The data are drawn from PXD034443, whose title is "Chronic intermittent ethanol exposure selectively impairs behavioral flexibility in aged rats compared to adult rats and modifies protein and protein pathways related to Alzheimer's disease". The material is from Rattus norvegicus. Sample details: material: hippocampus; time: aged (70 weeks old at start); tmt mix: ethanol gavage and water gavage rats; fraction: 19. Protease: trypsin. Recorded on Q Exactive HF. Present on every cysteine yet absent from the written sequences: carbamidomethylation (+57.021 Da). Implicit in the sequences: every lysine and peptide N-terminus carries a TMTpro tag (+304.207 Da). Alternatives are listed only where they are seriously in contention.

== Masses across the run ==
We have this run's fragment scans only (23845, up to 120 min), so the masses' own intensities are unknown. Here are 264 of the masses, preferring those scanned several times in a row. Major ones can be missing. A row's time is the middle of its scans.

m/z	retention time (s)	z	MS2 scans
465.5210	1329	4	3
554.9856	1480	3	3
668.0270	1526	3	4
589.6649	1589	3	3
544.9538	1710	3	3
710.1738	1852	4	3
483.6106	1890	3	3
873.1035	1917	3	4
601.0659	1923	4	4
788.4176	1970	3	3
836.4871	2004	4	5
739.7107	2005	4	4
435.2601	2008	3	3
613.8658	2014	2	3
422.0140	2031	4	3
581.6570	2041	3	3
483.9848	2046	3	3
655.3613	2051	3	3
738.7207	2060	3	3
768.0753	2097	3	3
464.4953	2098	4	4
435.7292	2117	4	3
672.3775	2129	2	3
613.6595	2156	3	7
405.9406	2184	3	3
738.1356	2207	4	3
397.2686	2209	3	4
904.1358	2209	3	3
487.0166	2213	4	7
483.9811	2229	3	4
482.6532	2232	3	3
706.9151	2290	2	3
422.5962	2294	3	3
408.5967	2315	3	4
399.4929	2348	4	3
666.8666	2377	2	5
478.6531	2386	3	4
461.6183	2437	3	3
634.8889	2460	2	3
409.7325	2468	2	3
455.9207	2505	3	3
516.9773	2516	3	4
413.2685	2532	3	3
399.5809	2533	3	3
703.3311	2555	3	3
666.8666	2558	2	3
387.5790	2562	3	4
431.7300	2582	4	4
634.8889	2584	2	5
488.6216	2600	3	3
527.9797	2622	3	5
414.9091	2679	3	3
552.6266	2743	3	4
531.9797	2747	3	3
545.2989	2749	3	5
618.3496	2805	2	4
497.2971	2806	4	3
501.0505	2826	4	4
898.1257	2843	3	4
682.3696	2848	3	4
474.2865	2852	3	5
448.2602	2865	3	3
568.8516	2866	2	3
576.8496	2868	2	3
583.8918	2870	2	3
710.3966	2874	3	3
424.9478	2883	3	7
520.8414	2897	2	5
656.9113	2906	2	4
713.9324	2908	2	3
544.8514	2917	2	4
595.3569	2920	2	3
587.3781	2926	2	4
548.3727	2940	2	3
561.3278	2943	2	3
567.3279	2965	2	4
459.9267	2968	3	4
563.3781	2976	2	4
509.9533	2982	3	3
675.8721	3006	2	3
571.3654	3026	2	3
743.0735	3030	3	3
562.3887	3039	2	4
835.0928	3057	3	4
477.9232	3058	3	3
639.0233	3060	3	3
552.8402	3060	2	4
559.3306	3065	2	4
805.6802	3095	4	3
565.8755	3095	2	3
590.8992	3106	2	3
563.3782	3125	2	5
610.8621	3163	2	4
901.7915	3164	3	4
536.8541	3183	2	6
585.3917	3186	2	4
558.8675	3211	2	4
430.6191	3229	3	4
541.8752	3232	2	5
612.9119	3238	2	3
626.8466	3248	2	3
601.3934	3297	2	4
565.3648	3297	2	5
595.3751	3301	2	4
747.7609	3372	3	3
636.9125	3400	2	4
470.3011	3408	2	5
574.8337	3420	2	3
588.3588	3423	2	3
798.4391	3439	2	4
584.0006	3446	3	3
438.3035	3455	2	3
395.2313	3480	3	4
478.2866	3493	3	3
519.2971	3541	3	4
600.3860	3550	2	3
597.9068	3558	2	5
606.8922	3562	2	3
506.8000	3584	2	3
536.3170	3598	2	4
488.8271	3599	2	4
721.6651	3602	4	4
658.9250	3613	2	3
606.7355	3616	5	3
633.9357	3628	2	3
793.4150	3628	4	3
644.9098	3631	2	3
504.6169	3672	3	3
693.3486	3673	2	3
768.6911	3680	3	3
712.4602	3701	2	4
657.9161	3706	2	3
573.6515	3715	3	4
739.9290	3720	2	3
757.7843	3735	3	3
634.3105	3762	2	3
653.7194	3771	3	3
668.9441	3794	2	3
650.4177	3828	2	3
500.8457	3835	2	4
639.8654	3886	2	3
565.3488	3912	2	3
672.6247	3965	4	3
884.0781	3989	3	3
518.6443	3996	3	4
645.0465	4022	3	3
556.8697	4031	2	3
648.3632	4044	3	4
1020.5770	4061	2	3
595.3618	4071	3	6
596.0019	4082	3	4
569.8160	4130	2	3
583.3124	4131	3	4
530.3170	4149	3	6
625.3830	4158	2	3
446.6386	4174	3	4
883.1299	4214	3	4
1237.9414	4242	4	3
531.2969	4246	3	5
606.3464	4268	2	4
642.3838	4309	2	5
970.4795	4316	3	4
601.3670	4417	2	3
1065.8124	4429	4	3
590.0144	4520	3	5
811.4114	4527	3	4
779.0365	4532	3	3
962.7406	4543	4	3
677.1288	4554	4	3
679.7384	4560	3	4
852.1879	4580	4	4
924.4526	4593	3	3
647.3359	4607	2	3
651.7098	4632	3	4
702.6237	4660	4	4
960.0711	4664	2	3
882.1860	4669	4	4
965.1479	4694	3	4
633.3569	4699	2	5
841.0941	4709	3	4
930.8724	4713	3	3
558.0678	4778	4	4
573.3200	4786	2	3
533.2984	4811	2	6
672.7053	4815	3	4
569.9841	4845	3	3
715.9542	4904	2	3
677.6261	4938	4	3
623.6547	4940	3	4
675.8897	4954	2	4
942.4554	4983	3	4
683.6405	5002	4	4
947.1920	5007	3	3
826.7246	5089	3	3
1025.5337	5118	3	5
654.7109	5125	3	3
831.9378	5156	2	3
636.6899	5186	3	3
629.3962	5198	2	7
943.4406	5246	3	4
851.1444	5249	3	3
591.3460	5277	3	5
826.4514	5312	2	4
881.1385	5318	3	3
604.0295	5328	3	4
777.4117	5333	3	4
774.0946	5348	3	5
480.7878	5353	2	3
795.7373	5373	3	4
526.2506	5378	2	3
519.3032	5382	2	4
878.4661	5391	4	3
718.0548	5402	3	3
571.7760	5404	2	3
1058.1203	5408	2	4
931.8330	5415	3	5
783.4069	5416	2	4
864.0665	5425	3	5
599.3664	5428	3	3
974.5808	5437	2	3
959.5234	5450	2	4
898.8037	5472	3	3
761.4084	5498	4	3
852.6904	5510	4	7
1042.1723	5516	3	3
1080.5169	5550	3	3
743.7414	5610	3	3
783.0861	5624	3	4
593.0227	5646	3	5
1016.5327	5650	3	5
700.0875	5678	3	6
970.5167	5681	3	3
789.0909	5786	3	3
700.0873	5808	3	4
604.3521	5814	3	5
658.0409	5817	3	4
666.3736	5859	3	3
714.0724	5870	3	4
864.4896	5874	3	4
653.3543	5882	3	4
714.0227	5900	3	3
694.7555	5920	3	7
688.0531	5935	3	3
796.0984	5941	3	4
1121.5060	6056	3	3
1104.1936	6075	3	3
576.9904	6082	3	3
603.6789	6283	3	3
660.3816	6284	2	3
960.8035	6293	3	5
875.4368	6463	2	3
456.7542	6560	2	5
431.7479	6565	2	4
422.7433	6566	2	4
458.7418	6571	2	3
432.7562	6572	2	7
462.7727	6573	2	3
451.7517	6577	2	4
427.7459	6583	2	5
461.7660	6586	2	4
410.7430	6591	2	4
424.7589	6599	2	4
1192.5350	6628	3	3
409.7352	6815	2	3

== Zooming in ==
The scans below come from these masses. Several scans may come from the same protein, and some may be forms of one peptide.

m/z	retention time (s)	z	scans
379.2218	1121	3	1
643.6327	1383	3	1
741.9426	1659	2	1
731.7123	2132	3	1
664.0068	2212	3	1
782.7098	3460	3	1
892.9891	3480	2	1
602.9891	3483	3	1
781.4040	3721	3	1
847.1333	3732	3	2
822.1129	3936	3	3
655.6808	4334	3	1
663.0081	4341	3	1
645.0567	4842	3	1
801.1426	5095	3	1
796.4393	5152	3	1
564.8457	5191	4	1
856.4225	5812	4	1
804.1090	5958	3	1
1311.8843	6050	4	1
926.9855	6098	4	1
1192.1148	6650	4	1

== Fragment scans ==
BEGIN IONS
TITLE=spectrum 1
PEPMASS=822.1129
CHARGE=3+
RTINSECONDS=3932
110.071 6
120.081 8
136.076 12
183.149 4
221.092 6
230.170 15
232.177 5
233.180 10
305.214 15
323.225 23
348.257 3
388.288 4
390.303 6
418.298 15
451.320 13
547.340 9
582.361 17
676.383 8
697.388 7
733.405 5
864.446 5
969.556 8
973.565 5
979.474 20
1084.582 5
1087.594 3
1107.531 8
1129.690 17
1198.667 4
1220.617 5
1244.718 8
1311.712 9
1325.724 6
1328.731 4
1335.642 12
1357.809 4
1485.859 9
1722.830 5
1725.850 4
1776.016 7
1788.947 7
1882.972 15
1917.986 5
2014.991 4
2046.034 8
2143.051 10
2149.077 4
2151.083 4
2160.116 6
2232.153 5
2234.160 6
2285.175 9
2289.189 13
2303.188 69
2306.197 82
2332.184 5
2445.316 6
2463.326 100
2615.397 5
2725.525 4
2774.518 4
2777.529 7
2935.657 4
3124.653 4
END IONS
Fragment annotation: 451.320 is y1 +K, 582.361 is y2 +M, 697.388 is y3 +D, 1129.690 is y4 +K, 1244.718 is y5 +N[Deamidated], 1357.809 is y6 +I, 1485.859 is y7 +Q, 1788.947 is y10 +GMD, 1917.986 is y11 +E, 418.298 is b1 +I, 547.340 is b2 +E, 676.383 is b3 +E, 733.405 is b4 +G, 864.446 is b5 +M, 979.474 is b6 +D, 1107.531 is b7 +Q, 1220.617 is b8 +I, 1335.642 is b9 +N[Deamidated], 1882.972 is b11 +KD, 390.303 is a1, 305.214 is intact tag
Candidate peptides:
* IEEGMDQIN[Deamidated]KDMK 99%
Source protein: Synaptosomal-associated protein 25 (Snap25, P60881)

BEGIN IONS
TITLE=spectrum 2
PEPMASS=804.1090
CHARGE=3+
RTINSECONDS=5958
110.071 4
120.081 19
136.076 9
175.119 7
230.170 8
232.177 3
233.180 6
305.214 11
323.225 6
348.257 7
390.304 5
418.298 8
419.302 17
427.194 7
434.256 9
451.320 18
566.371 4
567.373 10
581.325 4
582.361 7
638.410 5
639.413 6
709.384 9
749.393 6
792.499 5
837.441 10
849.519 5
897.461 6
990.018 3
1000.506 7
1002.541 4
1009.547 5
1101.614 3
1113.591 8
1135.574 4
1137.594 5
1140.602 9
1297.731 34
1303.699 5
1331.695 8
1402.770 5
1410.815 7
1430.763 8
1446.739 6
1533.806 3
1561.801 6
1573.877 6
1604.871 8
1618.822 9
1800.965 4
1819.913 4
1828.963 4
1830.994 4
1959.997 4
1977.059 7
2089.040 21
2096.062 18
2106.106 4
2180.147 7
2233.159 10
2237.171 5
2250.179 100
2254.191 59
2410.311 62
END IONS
Fragment annotation: nothing assigned
Candidate peptides: no peptide assigned

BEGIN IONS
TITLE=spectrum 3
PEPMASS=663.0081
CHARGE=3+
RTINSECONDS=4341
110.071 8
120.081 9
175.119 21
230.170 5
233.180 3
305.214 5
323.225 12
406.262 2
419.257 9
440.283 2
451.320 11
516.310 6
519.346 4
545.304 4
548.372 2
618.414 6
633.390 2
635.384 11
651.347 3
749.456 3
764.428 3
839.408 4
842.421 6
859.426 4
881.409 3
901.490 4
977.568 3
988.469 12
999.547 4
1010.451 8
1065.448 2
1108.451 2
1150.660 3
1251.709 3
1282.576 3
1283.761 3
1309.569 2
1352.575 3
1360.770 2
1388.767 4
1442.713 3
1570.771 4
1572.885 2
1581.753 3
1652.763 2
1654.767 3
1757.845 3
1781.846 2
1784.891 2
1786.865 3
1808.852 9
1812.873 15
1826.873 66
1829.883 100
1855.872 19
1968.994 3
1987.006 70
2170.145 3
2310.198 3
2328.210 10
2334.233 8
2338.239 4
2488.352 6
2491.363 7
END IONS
Fragment annotation: 175.119 is y1 +R, 545.304 is y4 +QLE, 859.426 is y7 +QGE, 988.469 is y8 +E, 1581.753 is y13, 406.262 is b1 +T, 519.346 is b2 +L, 618.414 is b3 +V, 749.456 is b4 +M, 999.547 is b6 +LD[Cation:Na], 1442.713 is b10, 1570.771 is b11 +Q, 1108.451 is y9-NH3, 1352.575 is y11-NH3, 1987.006 is p, 305.214 is intact tag
Candidate peptides:
* TLVMLDEQGEQLER with a sodium ion in place of a proton (+21.982 Da) (unlocalised) 90%
Source protein: Synaptosomal-associated protein 25 (Snap25, P60881)

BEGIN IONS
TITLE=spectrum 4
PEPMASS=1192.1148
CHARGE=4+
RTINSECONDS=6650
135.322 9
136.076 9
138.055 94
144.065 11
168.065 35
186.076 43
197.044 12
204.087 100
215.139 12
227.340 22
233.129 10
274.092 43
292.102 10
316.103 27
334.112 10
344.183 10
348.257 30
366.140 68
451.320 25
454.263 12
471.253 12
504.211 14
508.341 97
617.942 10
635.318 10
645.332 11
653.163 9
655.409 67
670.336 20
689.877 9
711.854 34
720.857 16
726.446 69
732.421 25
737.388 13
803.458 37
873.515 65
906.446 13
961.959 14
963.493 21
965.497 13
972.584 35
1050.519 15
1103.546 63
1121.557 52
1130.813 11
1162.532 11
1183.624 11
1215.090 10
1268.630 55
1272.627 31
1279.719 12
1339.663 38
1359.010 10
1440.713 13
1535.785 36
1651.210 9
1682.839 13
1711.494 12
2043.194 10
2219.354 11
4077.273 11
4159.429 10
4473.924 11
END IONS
Fragment annotation: 451.320 is y1 +K, 508.341 is y2 +G, 655.409 is y3 +F, 726.446 is y4 +A, 873.515 is y5 +F, 972.584 is y6 +V, 732.421 is b4, 803.458 is b5 +A, 963.493 is b6 +C, 1050.519 is b7 +S, 1121.557 is b8 +A, 1268.630 is b9 +F, 1339.663 is b10 +A, 1440.713 is b11 +T, 1682.839 is b13 +LE, 1103.546 is b8-H2O, 1535.785 is b12-H2O, 215.139 is internal-TL, 344.183 is internal-TLE, 504.211 is internal-CTEL, 737.388 is internal-PYLSYI, 136.076 is immonium Y
Candidate peptides:
* VQEAACSAFATLEEEACTELVPYLSYILDTLVFAFGK at M+1 90%
Source protein: Transportin 2 (Tnpo2, D3ZER6)

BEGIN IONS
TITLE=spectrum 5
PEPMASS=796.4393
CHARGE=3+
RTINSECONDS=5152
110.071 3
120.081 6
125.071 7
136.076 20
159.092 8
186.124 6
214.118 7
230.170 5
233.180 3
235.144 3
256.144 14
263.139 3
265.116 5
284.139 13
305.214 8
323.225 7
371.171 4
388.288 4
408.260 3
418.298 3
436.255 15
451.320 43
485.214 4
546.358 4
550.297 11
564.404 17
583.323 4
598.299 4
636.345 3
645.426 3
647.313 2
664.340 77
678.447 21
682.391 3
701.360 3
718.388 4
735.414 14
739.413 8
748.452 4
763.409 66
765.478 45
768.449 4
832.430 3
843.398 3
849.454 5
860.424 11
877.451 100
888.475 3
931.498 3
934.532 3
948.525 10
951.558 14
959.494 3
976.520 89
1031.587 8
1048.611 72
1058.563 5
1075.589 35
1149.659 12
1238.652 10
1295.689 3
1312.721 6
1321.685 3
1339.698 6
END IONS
Fragment annotation: 451.320 is y1 +K, 564.404 is y2 +L, 678.447 is y3 +N, 765.478 is y4 +S, 951.558 is y5 +W, 1048.611 is y6 +P, 1149.659 is y7 +T, 1312.721 is y8 +Y, 436.255 is b1 +M, 550.297 is b2 +N, 664.340 is b3 +N, 763.409 is b4 +V, 877.451 is b5 +N, 976.520 is b6 +V, 1075.589 is b7 +V, 1238.652 is b8 +Y, 1339.698 is b9 +T, 748.452 is y4-NH3, 934.532 is y5-NH3, 1031.587 is y6-NH3, 1295.689 is y8-NH3, 647.313 is b3-NH3, 860.424 is b5-NH3, 959.494 is b6-NH3, 1058.563 is b7-NH3, 1321.685 is b9-H2O, 408.260 is a1, 636.345 is a3, 735.414 is a4, 849.454 is a5, 948.525 is a6, 186.124 is internal-NV-CO, 214.118 is internal-NV, 235.144 is internal-VY-CO, 256.144 is internal-PW-CO, 263.139 is internal-VY, 265.116 is internal-YT, 284.139 is internal-PW, 371.171 is internal-PWS, 485.214 is internal-PWSN, 598.299 is internal-PWSNL, 136.076 is immonium Y, 159.092 is immonium W, 305.214 is intact tag
Candidate peptides:
* MNNVNVVYTPWSNLK 99%
Source protein: Coiled-coil domain-containing protein 25 (Ccdc25, D4AAU6)

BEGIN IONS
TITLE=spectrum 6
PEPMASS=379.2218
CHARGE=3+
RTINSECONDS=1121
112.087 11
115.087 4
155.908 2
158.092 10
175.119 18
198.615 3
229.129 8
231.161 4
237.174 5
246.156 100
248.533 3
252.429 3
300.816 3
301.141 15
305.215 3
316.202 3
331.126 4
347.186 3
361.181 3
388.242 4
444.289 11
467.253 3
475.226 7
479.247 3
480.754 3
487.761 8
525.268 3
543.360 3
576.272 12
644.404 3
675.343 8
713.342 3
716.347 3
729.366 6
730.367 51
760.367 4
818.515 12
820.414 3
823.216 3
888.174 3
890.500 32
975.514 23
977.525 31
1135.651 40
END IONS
Fragment annotation: 175.119 is y1 +R, 246.156 is y2 +A, 361.181 is y3 +D, 475.226 is y4 +N, 576.272 is y5 +T, 675.343 is y6 +V, 231.161 is b1++ +R, 388.242 is b4++ +VTN, 890.500 is b5 +D, 158.092 is y1-NH3, 229.129 is y2-NH3, 543.360 is b2-NH3, 644.404 is b3-NH3, 1135.651 is p, 331.126 is internal-TND, 112.087 is immonium R-NH3, 305.215 is intact tag
Candidate peptides:
* RVTNDAR 99%
Source protein: Synaptosomal-associated protein 25 (Snap25, P60881)

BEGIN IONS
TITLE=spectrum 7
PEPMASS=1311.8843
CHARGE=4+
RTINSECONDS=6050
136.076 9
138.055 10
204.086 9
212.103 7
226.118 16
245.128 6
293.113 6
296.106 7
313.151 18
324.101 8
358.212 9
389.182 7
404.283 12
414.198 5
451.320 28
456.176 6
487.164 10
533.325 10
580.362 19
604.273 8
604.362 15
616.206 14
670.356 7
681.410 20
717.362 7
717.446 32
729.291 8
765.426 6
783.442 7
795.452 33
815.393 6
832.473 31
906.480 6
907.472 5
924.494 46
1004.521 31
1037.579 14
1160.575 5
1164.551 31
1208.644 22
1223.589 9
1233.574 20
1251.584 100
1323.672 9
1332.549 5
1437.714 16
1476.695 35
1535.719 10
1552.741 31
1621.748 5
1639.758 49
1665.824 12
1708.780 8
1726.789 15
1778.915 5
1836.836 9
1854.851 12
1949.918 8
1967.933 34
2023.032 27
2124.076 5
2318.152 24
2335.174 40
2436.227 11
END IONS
Fragment annotation: 451.320 is y1 +K, 580.362 is y2 +E, 681.410 is y3 +T, 795.452 is y4 +N, 924.494 is y5 +E, 1037.579 is y6 +I, 1208.644 is y8 +GN, 1323.672 is y9 +D, 1437.714 is y10 +N, 1552.741 is y11 +D, 1665.824 is y12 +I, 1778.915 is y13 +L, 2023.032 is y15 +PF, 2124.076 is y16 +T, 2335.174 is y18 +PN, 2436.227 is y19 +T, 404.283 is b1 +V, 533.325 is b2 +E, 604.362 is b3 +A, 717.446 is b4 +I, 832.473 is b5 +D, 1004.521 is b7 +GD, 1164.551 is b8 +C, 1251.584 is b9 +S, 1476.695 is b11 +PQ, 1639.758 is b12 +Y, 1726.789 is b13 +S, 1854.851 is b14 +Q, 1967.933 is b15 +I, 906.480 is y5-H2O, 907.472 is y5-NH3, 1535.719 is y11-NH3, 2318.152 is y18-NH3, 1233.574 is b9-H2O, 1621.748 is b12-H2O, 1708.780 is b13-H2O, 1836.836 is b14-H2O, 1949.918 is b15-H2O, 1223.589 is a9, 212.103 is internal-PN, 226.118 is internal-PQ, 245.128 is internal-PF, 293.113 is internal-YE, 296.106 is internal-CY-CO, 313.151 is internal-SPQ, 324.101 is internal-CY, 358.212 is internal-PFL, 389.182 is internal-PQY, 414.198 is internal-TPNT, 456.176 is internal-YYE, 487.164 is internal-CYY, 604.273 is internal-PQYSQ, 616.206 is internal-CYYE, 670.356 is internal-PNTPFL, 717.362 is internal-PQYSQI, 136.076 is immonium Y
Candidate peptides:
* VEAIDGDCSPQYSQICYYEILTPNTPFLIDNDGNIENTEK 99%
Source protein: Calsyntenin-3 (Clstn3, G3V7J1)

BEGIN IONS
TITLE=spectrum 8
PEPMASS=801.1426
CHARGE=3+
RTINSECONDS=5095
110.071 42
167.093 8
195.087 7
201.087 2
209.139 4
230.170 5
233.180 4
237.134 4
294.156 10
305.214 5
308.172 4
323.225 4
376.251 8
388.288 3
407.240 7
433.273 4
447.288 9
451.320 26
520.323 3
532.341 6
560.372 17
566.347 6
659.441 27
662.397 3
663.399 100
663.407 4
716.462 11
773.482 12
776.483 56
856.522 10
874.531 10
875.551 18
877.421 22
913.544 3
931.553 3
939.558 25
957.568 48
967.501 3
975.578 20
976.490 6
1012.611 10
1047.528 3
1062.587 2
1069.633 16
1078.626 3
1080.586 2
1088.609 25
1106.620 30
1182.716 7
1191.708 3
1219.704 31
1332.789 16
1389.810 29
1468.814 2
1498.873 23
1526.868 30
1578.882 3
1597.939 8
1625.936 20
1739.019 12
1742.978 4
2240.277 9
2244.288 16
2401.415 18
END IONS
Fragment annotation: 451.320 is y1 +K, 566.347 is y2 +D, 663.399 is y3 +P, 776.483 is y4 +L, 875.551 is y5 +V, 1012.611 is y6 +H, 1069.633 is y7 +G, 1182.716 is y8 +I, 1742.978 is y14, 376.251 is b1 +A, 447.288 is b2 +A, 560.372 is b3 +L, 659.441 is b4 +V, 716.462 is b5 +G, 773.482 is b6 +G, 874.531 is b7 +T, 975.578 is b8 +T, 1106.620 is b9 +M, 1219.704 is b10 +I, 1332.789 is b11 +I, 1389.810 is b12 +G, 1526.868 is b13 +H, 1625.936 is b14 +V, 1739.019 is b15 +L, 856.522 is b7-H2O, 957.568 is b8-H2O, 1088.609 is b9-H2O, 1078.626 is a9, 1191.708 is a10, 1498.873 is a13, 1597.939 is a14, 2401.415 is p, 167.093 is internal-GH-CO, 195.087 is internal-GH, 209.139 is internal-HV-CO, 237.134 is internal-HV, 294.156 is internal-GHV, 308.172 is internal-IGH, 407.240 is internal-IGHV, 110.071 is immonium H, 305.214 is intact tag
Candidate peptides:
* AALVGGTTMIIGHVLPDK 99%
Source protein: Dihydropyrimidinase-related protein 5 (Dpysl5, Q9JHU0)

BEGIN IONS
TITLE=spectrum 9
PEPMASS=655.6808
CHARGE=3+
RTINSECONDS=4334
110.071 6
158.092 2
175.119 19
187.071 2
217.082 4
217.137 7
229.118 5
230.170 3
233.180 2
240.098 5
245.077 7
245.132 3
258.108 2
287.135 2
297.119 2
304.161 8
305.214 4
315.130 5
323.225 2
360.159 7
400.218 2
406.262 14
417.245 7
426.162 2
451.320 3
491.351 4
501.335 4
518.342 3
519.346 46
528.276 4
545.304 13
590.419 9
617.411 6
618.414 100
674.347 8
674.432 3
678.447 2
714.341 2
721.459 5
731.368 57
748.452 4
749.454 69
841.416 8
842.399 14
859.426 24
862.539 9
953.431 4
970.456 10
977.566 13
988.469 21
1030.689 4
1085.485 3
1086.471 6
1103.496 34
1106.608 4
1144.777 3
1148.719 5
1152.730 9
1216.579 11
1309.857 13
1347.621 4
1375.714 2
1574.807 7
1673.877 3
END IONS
Relative to scan 3, the neutral mass is about 21.98 Da lighter. The peaks in common include scan 3's b1, b2, b3, b4, y1, y4, y7 and y8. Moved by the same mass: scan 3's b6 to 977.566.
Fragment annotation: 175.119 is y1 +R, 304.161 is y2 +E, 417.245 is y3 +L, 545.304 is y4 +Q, 674.347 is y5 +E, 731.368 is y6 +G, 859.426 is y7 +Q, 988.469 is y8 +E, 1103.496 is y9 +D, 1216.579 is y10 +L, 1347.621 is y11 +M, 406.262 is b1 +T, 519.346 is b2 +L, 618.414 is b3 +V, 749.454 is b4 +M, 862.539 is b5 +L, 977.566 is b6 +D, 1106.608 is b7 +E, 158.092 is y1-NH3, 287.135 is y2-NH3, 400.218 is y3-NH3, 528.276 is y4-NH3, 714.341 is y6-NH3, 841.416 is y7-H2O, 842.399 is y7-NH3, 970.456 is y8-H2O, 1085.485 is y9-H2O, 1086.471 is y9-NH3, 501.335 is b2-H2O, 491.351 is a2, 590.419 is a3, 721.459 is a4, 187.071 is internal-GE, 217.082 is internal-DE-CO, 217.137 is internal-ML-CO, 229.118 is internal-LD, 240.098 is internal-EQ-H2O, 245.077 is internal-DE, 245.132 is internal-ML, 258.108 is internal-EQ, 297.119 is internal-EQG-H2O, 315.130 is internal-EQG, 360.159 is internal-MLD, 305.214 is intact tag
Candidate peptides:
* TLVMLDEQGEQLER 99%
Source protein: Synaptosomal-associated protein 25 (Snap25, P60881)

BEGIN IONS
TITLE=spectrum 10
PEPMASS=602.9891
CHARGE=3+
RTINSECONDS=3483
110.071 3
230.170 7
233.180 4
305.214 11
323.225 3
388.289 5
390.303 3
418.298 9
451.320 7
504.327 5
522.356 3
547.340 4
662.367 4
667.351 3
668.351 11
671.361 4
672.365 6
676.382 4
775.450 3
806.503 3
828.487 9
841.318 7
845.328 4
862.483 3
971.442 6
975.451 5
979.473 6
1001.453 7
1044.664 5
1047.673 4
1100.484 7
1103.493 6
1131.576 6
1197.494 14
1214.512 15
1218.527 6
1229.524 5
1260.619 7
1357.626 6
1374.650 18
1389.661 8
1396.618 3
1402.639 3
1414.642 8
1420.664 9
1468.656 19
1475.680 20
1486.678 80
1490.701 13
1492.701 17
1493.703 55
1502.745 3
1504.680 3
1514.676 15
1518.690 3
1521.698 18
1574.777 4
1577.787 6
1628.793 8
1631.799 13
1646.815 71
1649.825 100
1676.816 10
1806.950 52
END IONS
Fragment annotation: 451.320 is y1 +K, 806.503 is y4 +QIN, 1131.576 is y7 +GMD[Cation:Na], 1260.619 is y8 +E, 1389.661 is y9 +E, 418.298 is b1 +I, 547.340 is b2 +E, 676.382 is b3 +E, 1001.453 is b6 +GMD[Cation:Na], 390.303 is a1, 1806.950 is p, 305.214 is intact tag
Candidate peptides:
* IEEGMDQINK and a sodium ion in place of a proton (+21.982 Da), position not fixed by the fragments 40%
Source protein: Synaptosomal-associated protein 25 (Snap25, P60881) (or a close relative), if the peptide is right

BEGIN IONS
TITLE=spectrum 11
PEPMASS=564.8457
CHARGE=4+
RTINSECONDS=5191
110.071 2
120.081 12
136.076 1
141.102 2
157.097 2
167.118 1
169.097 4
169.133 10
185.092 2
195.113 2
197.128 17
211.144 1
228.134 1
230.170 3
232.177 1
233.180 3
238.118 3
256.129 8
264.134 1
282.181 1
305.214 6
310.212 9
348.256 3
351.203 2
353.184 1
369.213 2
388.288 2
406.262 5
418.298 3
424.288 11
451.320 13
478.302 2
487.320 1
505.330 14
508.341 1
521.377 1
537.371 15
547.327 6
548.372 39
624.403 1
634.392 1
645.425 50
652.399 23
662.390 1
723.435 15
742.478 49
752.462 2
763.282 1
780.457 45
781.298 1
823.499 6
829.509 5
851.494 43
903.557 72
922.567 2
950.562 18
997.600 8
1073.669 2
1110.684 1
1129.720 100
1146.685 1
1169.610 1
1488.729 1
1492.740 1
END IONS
Fragment annotation: 451.320 is y1 +K, 548.372 is y2 +P, 645.425 is y3 +P, 742.478 is y4 +P, 829.509 is y5 +S, 997.600 is y7 +PA, 1110.684 is y8 +L, 406.262 is b1 +T, 505.330 is b2 +V, 652.399 is b3 +F, 723.435 is b4 +A, 780.457 is b5 +G, 851.494 is b6 +A, 950.562 is b7 +V, 1146.685 is b9 +PV, 547.327 is y8-NH3++, 487.320 is b2-H2O, 634.392 is b3-H2O, 624.403 is a3, 752.462 is a5, 823.499 is a6, 922.567 is a7, 141.102 is internal-PA-CO, 157.097 is internal-SP-CO, 167.118 is internal-PP-CO, 169.097 is internal-PA, 169.133 is internal-VP-CO, 185.092 is internal-SP, 195.113 is internal-PP, 197.128 is internal-VP, 211.144 is internal-LP, 228.134 is internal-GAV, 238.118 is internal-PAS-H2O, 256.129 is internal-PAS, 282.181 is internal-LPA, 310.212 is internal-PVL, 353.184 is internal-PASP, 369.213 is internal-LPAS, 478.302 is internal-PVLPA, 120.081 is immonium F, 305.214 is intact tag
Candidate peptides:
* TVFAGAVPVLPASPPPK 99%
Source protein: Epidermal growth factor receptor substrate 15-like 1 (Eps15l1, A0A8I6A726)

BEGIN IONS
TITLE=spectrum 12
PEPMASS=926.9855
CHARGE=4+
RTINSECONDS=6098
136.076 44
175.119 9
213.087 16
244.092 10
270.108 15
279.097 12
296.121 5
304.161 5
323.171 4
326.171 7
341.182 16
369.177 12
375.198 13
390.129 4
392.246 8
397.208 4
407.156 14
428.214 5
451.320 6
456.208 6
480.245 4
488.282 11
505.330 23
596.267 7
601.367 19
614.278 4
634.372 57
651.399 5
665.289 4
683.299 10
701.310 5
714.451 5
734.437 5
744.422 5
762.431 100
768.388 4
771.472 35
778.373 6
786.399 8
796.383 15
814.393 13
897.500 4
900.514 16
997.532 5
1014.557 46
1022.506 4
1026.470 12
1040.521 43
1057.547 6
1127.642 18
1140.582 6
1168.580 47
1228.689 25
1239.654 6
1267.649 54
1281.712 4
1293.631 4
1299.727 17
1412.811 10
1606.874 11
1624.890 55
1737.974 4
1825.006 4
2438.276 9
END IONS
Fragment annotation: 175.119 is y1 +R, 304.161 is y2 +E, 375.198 is y3 +A, 488.282 is y4 +L, 601.367 is y5 +L, 714.451 is y6 +I, 771.472 is y7 +G, 900.514 is y8 +E, 1014.557 is y9 +N, 1127.642 is y10 +L, 1228.689 is y11 +T, 1299.727 is y12 +A, 1412.811 is y13 +L, 1624.890 is y15 +PD, 1737.974 is y16 +L, 1825.006 is y17 +S, 2438.276 is y24, 392.246 is b1 +S, 505.330 is b2 +L, 634.372 is b3 +E, 762.431 is b4 +Q, 1040.521 is b6 +YD, 1168.580 is b7 +Q, 1267.649 is b8 +V, 997.532 is y9-NH3, 1281.712 is y12-H2O, 1606.874 is y15-H2O, 744.422 is b4-H2O, 1022.506 is b6-H2O, 734.437 is a4, 1140.582 is a7, 1239.654 is a8, 213.087 is internal-PD, 244.092 is internal-DQ, 270.108 is internal-PDG, 279.097 is internal-YD, 326.171 is internal-LPD, 369.177 is internal-VPDG, 397.208 is internal-PDLA, 407.156 is internal-QYD, 456.208 is internal-PDGVS, 136.076 is immonium Y
Candidate peptides:
* SLEQYDQVPDGVSGTSLPDLATLNEGILLAER 99%
Source protein: Epidermal growth factor receptor substrate 15-like 1 (Eps15l1, A0A8I6A726)

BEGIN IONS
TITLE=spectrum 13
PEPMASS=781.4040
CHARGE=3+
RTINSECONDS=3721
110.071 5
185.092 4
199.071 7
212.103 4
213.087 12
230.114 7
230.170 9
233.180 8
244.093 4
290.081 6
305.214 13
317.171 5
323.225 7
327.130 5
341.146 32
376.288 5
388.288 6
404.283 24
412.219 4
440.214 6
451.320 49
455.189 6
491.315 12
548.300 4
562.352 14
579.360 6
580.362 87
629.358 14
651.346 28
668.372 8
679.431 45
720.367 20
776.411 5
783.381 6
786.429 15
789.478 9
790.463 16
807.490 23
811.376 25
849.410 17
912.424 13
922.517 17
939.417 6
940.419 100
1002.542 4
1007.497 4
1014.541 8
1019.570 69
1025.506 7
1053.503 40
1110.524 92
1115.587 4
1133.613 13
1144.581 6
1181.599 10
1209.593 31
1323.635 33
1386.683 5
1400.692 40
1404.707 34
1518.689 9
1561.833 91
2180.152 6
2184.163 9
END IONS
Fragment annotation: 451.320 is y1 +K, 580.362 is y2 +E, 679.431 is y3 +V, 807.490 is y4 +Q, 922.517 is y5 +D, 1019.570 is y6 +P, 1133.613 is y7 +N, 404.283 is b1 +V, 491.315 is b2 +S, 651.346 is b3 +C, 811.376 is b4 +C, 940.419 is b5 +E, 1053.503 is b6 +L, 1110.524 is b7 +G, 1209.593 is b8 +V, 1323.635 is b9 +N, 562.352 is y2-H2O, 789.478 is y4-H2O, 790.463 is y4-NH3, 1002.542 is y6-NH3, 1518.689 is b11-NH3, 376.288 is a1, 783.381 is a4, 912.424 is a5, 1025.506 is a6, 1181.599 is a8, 185.092 is internal-PD-CO, 212.103 is internal-NP, 213.087 is internal-PD, 244.093 is internal-DQ, 290.081 is internal-CE, 327.130 is internal-NPD, 341.146 is internal-PDQ, 440.214 is internal-PDQV, 455.189 is internal-NPDQ, 305.214 is intact tag
Candidate peptides:
* VSCCELGVNPDQVEK 99%
Source protein: Ankrd40 protein (Ankrd40, A0A9K3Y7U6)

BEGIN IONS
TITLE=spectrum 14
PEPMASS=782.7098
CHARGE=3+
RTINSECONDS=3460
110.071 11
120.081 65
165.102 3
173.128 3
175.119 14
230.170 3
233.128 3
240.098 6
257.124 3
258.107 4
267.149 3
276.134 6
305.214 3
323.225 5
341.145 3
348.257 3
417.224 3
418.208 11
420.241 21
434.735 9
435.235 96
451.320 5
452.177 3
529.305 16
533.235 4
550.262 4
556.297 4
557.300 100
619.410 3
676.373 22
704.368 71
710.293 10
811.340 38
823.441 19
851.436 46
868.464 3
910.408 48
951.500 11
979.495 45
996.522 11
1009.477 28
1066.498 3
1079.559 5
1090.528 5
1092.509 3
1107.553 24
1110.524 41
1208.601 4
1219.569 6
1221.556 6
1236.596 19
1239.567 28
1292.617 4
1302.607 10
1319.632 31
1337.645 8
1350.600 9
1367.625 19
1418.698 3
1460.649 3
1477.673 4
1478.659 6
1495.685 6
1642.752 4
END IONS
Fragment annotation: 175.119 is y1 +R, 435.235 is y3 +PY, 550.262 is y4 +D, 710.293 is y5 +C, 811.340 is y6 +T, 910.408 is y7 +V, 1009.477 is y8 +V, 1110.524 is y9 +T, 1239.567 is y10 +E, 1367.625 is y11 +Q, 1495.685 is y12 +Q, 1642.752 is y13 +F, 420.241 is b1 +D, 557.300 is b2 +H, 704.368 is b3 +F, 851.436 is b4 +F, 979.495 is b5 +Q, 1107.553 is b6 +Q, 1236.596 is b7 +E, 1337.645 is b8 +T, 417.224 is y3-H2O, 418.208 is y3-NH3, 533.235 is y4-NH3, 1092.509 is y9-H2O, 1221.556 is y10-H2O, 1350.600 is y11-NH3, 1477.673 is y12-H2O, 1478.659 is y12-NH3, 1090.528 is b6-NH3, 1219.569 is b7-NH3, 1319.632 is b8-H2O, 1418.698 is b9-H2O, 529.305 is a2, 676.373 is a3, 823.441 is a4, 951.500 is a5, 1079.559 is a6, 1208.601 is a7, 240.098 is internal-QE-H2O, 257.124 is internal-QQ, 258.107 is internal-QE, 276.134 is internal-FQ, 110.071 is immonium H, 120.081 is immonium F, 305.214 is intact tag
Candidate peptides:
* DHFFQQETVVTCDPYR 99%
Source protein: Sprouty-related protein with EVH-1 domain 1 (Spred1, A6HP93)

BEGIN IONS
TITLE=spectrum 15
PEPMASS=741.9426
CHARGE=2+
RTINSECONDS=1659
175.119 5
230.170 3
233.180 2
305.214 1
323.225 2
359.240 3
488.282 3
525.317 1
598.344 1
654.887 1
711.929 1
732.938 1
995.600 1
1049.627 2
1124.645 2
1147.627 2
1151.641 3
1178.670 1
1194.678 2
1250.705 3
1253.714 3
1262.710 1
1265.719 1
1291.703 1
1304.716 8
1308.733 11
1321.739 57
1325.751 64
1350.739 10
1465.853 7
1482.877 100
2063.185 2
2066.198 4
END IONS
Fragment annotation: 175.119 is y1 +R, 359.240 is y3 +AI, 488.282 is y4 +E, 1049.627 is y6 +KE, 525.317 is y6++, 995.600 is b3 +EKE, 1124.645 is b4 +E, 598.344 is b5++ +A, 654.887 is b6++ +I, 732.938 is p-H2O++, 1482.877 is p, 305.214 is intact tag
Candidate peptides:
* EKEEAIR 90%
Source protein: Epidermal growth factor receptor substrate 15-like 1 (Eps15l1, A0A8I6A726)

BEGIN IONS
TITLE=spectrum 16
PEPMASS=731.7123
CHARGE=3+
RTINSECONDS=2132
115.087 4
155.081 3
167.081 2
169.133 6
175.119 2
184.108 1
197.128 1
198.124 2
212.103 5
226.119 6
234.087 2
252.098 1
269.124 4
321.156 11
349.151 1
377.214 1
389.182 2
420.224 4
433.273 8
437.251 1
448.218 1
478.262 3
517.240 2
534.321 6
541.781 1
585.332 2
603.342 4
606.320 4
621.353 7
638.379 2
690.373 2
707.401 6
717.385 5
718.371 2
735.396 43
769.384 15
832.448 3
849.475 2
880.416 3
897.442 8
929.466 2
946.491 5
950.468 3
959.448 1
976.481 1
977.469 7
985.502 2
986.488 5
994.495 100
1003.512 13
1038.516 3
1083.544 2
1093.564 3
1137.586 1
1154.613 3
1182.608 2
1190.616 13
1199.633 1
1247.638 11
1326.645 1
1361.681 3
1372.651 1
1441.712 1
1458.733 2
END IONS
Fragment annotation: 175.119 is y1 +R, 377.214 is y3 +TT, 478.262 is y4 +T, 606.320 is y5 +Q, 769.384 is y6 +Y, 897.442 is y7 +Q, 994.495 is y8 +P, 1093.564 is y9 +V, 1190.616 is y10 +P, 1247.638 is y11 +G, 1361.681 is y12 +N, 1458.733 is y13 +P, 433.273 is b1 +Q, 534.321 is b2 +T, 621.353 is b3 +S, 735.396 is b4 +N, 832.448 is b5 +P, 946.491 is b6 +N, 1003.512 is b7 +G, 1199.633 is b9 +PV, 880.416 is y7-NH3, 976.481 is y8-H2O, 977.469 is y8-NH3, 1441.712 is y13-NH3, 603.342 is b3-H2O, 717.385 is b4-H2O, 718.371 is b4-NH3, 929.466 is b6-NH3, 985.502 is b7-H2O, 986.488 is b7-NH3, 1083.544 is b8-NH3, 1182.608 is b9-NH3, 707.401 is a4, 155.081 is internal-GP, 169.133 is internal-PV-CO, 184.108 is internal-NP-CO, 197.128 is internal-PV, 198.124 is internal-PQ-CO, 212.103 is internal-NP, 226.119 is internal-PQ, 269.124 is internal-PNG, 389.182 is internal-PQY, 517.240 is internal-PQYQ
Candidate peptides:
* QTSNPNGPVPQYQTTTR 99%
Source protein: Plakophilin 4 (Pkp4, F1M2K6)

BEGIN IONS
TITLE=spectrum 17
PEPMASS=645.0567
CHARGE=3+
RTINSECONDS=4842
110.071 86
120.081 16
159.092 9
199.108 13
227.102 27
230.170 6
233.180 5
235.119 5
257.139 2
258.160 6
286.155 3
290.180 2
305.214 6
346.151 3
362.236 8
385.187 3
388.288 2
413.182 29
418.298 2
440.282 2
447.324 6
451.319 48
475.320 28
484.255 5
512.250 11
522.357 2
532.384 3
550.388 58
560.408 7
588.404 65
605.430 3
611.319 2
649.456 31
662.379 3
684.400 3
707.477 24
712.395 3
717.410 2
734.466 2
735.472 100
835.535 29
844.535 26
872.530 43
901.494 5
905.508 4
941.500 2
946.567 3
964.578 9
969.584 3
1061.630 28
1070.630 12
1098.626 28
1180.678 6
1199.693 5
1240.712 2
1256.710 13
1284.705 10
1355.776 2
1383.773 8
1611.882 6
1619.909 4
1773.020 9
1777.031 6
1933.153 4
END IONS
Fragment annotation: 451.319 is y1 +K, 550.388 is y2 +V, 649.456 is y3 +V, 835.535 is y4 +W, 964.578 is y5 +E, 1061.630 is y6 +P, 362.236 is b1 +G, 475.320 is b2 +L, 588.404 is b3 +L, 735.472 is b4 +F, 872.530 is b5 +H, 969.584 is b6 +P, 1098.626 is b7 +E, 1284.705 is b8 +W, 1383.773 is b9 +V, 946.567 is y5-H2O, 1180.678 is y7-H2O, 447.324 is a2, 560.408 is a3, 707.477 is a4, 844.535 is a5, 1070.630 is a7, 1256.710 is a8, 1355.776 is a9, 1933.153 is p, 199.108 is internal-PE-CO, 227.102 is internal-PE, 235.119 is internal-HP, 258.160 is internal-WV-CO, 286.155 is internal-WV, 413.182 is internal-PEW, 512.250 is internal-PEWV, 611.319 is internal-PEWVV, 110.071 is immonium H, 120.081 is immonium F, 159.092 is immonium W, 305.214 is intact tag
Candidate peptides:
* GLLFHPEWVVK 99%
Source protein: Transportin 2 (Tnpo2, D3ZER6)

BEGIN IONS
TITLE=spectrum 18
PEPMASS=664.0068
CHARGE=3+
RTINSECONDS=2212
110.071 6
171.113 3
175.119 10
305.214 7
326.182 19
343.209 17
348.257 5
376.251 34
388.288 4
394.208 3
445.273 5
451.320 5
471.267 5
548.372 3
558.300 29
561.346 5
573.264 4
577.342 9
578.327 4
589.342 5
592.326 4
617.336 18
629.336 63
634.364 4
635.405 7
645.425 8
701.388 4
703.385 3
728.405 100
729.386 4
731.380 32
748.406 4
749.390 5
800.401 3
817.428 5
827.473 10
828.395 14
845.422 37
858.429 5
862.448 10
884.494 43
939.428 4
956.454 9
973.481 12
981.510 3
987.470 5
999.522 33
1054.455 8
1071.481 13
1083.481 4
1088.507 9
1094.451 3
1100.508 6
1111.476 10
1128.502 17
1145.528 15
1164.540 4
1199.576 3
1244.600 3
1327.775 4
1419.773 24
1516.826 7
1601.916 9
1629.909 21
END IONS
Fragment annotation: 175.119 is y1 +R, 343.209 is y3 +PA, 471.267 is y4 +Q, 558.300 is y5 +S, 629.336 is y6 +A, 728.405 is y7 +V, 827.473 is y8 +V, 884.494 is y9 +G, 999.522 is y10 +D, 376.251 is b1 +A, 578.327 is b2 +W[Oxidation], 749.390 is b4 +GN, 326.182 is y3-NH3, 981.510 is y10-H2O, 617.336 is b3-H2O, 731.380 is b4-H2O, 845.422 is b5-H2O, 973.481 is b6-H2O, 1088.507 is b7-H2O, 1145.528 is b8-H2O, 1244.600 is b9-H2O, 348.257 is a1, 171.113 is internal-VA, 305.214 is intact tag
Candidate peptides:
* AW[Oxidation]GNNQDGVVASQPAR 90%
Source protein: Synaptosomal-associated protein 25 (Snap25, P60881)

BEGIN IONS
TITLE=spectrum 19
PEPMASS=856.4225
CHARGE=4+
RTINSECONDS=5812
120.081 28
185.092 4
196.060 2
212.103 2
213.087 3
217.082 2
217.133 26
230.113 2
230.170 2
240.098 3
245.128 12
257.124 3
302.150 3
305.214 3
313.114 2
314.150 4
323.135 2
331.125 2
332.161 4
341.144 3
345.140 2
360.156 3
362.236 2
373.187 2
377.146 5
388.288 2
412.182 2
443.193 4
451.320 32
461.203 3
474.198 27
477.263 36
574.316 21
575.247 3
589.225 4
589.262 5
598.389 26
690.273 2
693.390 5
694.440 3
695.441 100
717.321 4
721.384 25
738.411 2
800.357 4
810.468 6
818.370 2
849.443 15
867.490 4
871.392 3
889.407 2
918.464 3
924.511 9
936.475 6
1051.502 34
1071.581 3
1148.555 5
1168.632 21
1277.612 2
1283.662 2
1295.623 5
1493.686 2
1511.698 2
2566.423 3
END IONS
Fragment annotation: 451.320 is y1 +K, 598.389 is y2 +F, 695.441 is y3 +P, 810.468 is y4 +D, 867.490 is y5 +G, 924.511 is y6 +G, 1071.581 is y7 +F, 1168.632 is y8 +P, 1283.662 is y9 +D, 362.236 is b1 +G, 477.263 is b2 +D, 574.316 is b3 +P, 721.384 is b4 +F, 849.443 is b5 +Q, 936.475 is b6 +S, 1051.502 is b7 +D, 1148.555 is b8 +P, 1295.623 is b9 +F, 1511.698 is b11 +SE, 918.464 is b6-H2O, 1277.612 is b9-H2O, 1493.686 is b11-H2O, 693.390 is a4, 185.092 is internal-DP-CO, 212.103 is internal-QT-H2O, 213.087 is internal-DP, 217.082 is internal-SE, 217.133 is internal-PF-CO, 230.113 is internal-QT, 245.128 is internal-PF, 257.124 is internal-QQ, 302.150 is internal-PFG, 313.114 is internal-QSD-H2O, 314.150 is internal-PFS-H2O, 331.125 is internal-QSD, 332.161 is internal-PFS, 345.140 is internal-SEQ, 360.156 is internal-DPF, 373.187 is internal-PFQ, 377.146 is internal-FGGD, 461.203 is internal-PFSE, 474.198 is internal-PFGGD, 575.247 is internal-PFQSD, 589.262 is internal-PFSEQ, 717.321 is internal-PFSEQQ, 120.081 is immonium F, 305.214 is intact tag
Candidate peptides:
* GDPFQSDPFSEQQTAVTDPFGGDPFK 99%
Source protein: Epidermal growth factor receptor substrate 15-like 1 (Eps15l1, A0A8I6A726)

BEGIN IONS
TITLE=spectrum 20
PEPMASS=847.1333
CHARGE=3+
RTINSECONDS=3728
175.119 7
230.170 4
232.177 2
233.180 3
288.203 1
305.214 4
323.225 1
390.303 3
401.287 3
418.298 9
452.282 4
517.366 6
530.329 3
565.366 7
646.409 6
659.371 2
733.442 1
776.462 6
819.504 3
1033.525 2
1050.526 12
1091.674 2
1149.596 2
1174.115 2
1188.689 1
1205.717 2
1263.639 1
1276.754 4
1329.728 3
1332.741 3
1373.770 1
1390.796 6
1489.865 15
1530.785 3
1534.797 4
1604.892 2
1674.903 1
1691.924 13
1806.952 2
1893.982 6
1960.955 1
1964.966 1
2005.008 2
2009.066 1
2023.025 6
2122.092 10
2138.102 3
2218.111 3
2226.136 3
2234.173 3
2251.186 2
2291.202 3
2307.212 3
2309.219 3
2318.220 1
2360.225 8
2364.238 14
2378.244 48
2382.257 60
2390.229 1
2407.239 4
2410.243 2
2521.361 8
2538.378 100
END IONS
Fragment annotation: 175.119 is y1 +R, 288.203 is y2 +L, 401.287 is y3 +L, 530.329 is y4 +E, 659.371 is y5 +E, 1091.674 is y6 +K, 1205.717 is y7 +N, 1276.754 is y8 +A, 1390.796 is y9 +N, 1489.865 is y10 +V, 1604.892 is y11 +D, 1691.924 is y12 +S, 1806.952 is y13 +D, 1893.982 is y14 +S, 2023.025 is y15 +E, 2122.092 is y16 +V, 418.298 is b1 +L, 517.366 is b2 +V, 646.409 is b3 +E, 733.442 is b4 +S, 1050.526 is b7 +DSD, 1149.596 is b8 +V, 1263.639 is b9 +N, 1188.689 is y7-NH3, 1373.770 is y9-NH3, 1674.903 is y12-NH3, 2005.008 is y15-H2O, 2234.173 is b15-H2O, 390.303 is a1, 305.214 is intact tag
Candidate peptides:
* LVESDSDVNANKEELLR 99%
Source protein: Neuron navigator 1 (Nav1, D4A5I4)

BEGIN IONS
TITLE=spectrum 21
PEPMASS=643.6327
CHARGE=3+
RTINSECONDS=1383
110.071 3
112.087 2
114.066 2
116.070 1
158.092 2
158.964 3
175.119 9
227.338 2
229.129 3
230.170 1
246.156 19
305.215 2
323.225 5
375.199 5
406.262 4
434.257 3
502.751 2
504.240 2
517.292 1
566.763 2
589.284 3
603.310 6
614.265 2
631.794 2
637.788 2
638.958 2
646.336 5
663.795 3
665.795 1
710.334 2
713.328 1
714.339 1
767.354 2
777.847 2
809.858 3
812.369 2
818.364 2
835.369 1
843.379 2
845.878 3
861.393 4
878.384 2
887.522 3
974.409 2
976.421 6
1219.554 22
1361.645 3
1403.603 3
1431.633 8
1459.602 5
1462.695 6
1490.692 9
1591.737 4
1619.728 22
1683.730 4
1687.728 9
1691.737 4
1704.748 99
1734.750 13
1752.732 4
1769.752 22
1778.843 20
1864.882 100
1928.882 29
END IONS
Fragment annotation: 175.119 is y1 +R, 246.156 is y2 +A, 375.199 is y3 +E, 504.240 is y4 +E, 603.310 is y5 +V, 861.393 is y7 +EE, 976.421 is y8 +D, 566.763 is y9++ +R, 1219.554 is y10 +S, 434.257 is b1 +E, 710.334 is b3 +M[Oxidation]E, 663.795 is b8++, 713.328 is b9++ +V, 777.847 is b10++ +E, 1683.730 is b11 +E, 158.092 is y1-NH3, 229.129 is y2-NH3, 714.339 is y6-H2O, 843.379 is y7-H2O, 665.795 is y11-H2O++, 1431.633 is y12-CH4SO, 517.292 is b2-CH4SO, 646.336 is b3-CH4SO, 1361.645 is b9-CH4SO, 1490.692 is b10-CH4SO, 1619.728 is b11-CH4SO, 406.262 is a1, 1928.882 is p, 112.087 is immonium R-NH3, 305.215 is intact tag
Candidate peptides:
* EM[Oxidation]ESRDEEVEEAR 99%
Source protein: Unconventional myosin-XVIIIa (Myo18a, D3ZFD0)

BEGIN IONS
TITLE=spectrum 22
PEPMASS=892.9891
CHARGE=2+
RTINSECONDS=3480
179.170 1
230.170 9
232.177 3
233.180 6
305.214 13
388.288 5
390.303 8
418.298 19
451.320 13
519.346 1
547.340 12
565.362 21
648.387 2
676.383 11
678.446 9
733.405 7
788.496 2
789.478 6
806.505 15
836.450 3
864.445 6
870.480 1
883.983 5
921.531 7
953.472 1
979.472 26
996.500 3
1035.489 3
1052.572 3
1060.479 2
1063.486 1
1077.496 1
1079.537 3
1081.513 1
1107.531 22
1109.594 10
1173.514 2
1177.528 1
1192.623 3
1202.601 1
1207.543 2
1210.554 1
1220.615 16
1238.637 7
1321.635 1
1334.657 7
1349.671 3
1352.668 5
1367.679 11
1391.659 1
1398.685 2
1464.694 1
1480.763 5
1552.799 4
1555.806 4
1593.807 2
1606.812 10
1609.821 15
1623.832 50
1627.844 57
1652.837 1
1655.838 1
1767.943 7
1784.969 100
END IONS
Against scan 1, the neutral mass is about 679.35 Da lighter. The peaks in common include that scan's b2, b3, b4, b5, b6, b7, b8 and y1. Moved by the same mass: that scan's y5 to 565.362 (y2 here), y6 to 678.446 (y3 here), y7 to 806.505 (y4 here), y10 to 1109.594 (y7 here), y11 to 1238.637 (y8 here).
Fragment annotation: 451.320 is y1 +K, 565.362 is y2 +N, 678.446 is y3 +I, 806.505 is y4 +Q, 921.531 is y5 +D, 1052.572 is y6 +M, 1109.594 is y7 +G, 1238.637 is y8 +E, 1367.679 is y9 +E, 418.298 is b1 +I, 547.340 is b2 +E, 676.383 is b3 +E, 733.405 is b4 +G, 864.445 is b5 +M, 979.472 is b6 +D, 1107.531 is b7 +Q, 1220.615 is b8 +I, 1334.657 is b9 +N, 788.496 is y4-H2O, 789.478 is y4-NH3, 1349.671 is y9-H2O, 1202.601 is b8-H2O, 390.303 is a1, 519.346 is a2, 648.387 is a3, 836.450 is a5, 1079.537 is a7, 1192.623 is a8, 883.983 is p-H2O++, 1784.969 is p, 305.214 is intact tag
Candidate peptides:
* IEEGMDQINK 99%
Source protein: Synaptosomal-associated protein 25 (Snap25, P60881) (or a close relative)

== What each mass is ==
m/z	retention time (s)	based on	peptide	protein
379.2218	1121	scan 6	RVTNDAR	Snap25
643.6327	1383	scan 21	EM[Oxidation]ESRDEEVEEAR	Myo18a
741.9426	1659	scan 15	EKEEAIR	Eps15l1
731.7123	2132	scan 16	QTSNPNGPVPQYQTTTR	Pkp4
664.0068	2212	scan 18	AW[Oxidation]GNNQDGVVASQPAR	Snap25
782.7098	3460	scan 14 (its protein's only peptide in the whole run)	DHFFQQETVVTCDPYR	Spred1 (rests on one peptide)
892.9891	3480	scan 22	IEEGMDQINK	Snap25 (or a close relative)
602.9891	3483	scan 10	IEEGMDQINK with a sodium ion in place of a proton (+21.982 Da); the site is not settled (only a guess)	Snap25 (or a close relative), if the peptide is right
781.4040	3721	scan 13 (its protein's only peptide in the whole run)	VSCCELGVNPDQVEK	Ankrd40 (rests on one peptide)
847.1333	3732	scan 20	LVESDSDVNANKEELLR	Nav1
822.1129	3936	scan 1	IEEGMDQIN[Deamidated]KDMK	Snap25
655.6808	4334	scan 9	TLVMLDEQGEQLER	Snap25
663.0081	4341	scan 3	TLVMLDEQGEQLER + a sodium ion in place of a proton (+21.982 Da) (site open)	Snap25
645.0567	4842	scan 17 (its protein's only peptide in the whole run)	GLLFHPEWVVK	Tnpo2 (rests on one peptide)
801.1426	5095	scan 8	AALVGGTTMIIGHVLPDK	Dpysl5
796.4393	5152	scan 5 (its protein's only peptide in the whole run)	MNNVNVVYTPWSNLK	Ccdc25 (rests on one peptide)
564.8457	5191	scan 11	TVFAGAVPVLPASPPPK	Eps15l1
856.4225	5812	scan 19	GDPFQSDPFSEQQTAVTDPFGGDPFK	Eps15l1
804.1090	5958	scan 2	unknown	-
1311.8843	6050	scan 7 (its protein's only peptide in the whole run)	VEAIDGDCSPQYSQICYYEILTPNTPFLIDNDGNIENTEK	Clstn3 (rests on one peptide)
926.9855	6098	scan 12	SLEQYDQVPDGVSGTSLPDLATLNEGILLAER	Eps15l1
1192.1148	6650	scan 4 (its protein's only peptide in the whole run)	VQEAACSAFATLEEEACTELVPYLSYILDTLVFAFGK at M+1	Tnpo2 (rests on one peptide)

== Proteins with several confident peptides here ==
- Scans 1, 3, 6, 9, 18 and 22: 5 peptides of Synaptosomal-associated protein 25 (Snap25, P60881). These scans cover residues 46-72, 104-119 and 136-142 of its 206 residues. 1 of the peptides could also come from a close relative. Scan 10 may belong here too.
- Scans 4 and 17: 2 peptides of Transportin 2 (Tnpo2, D3ZER6). These scans cover residues 401-411 and 493-529 of its 913 residues.
- Scans 11, 12, 15 and 19: 4 peptides of Epidermal growth factor receptor substrate 15-like 1 (Eps15l1, A0A8I6A726). These scans cover residues 217-233, 409-415, 560-591 and 639-664 of its 925 residues.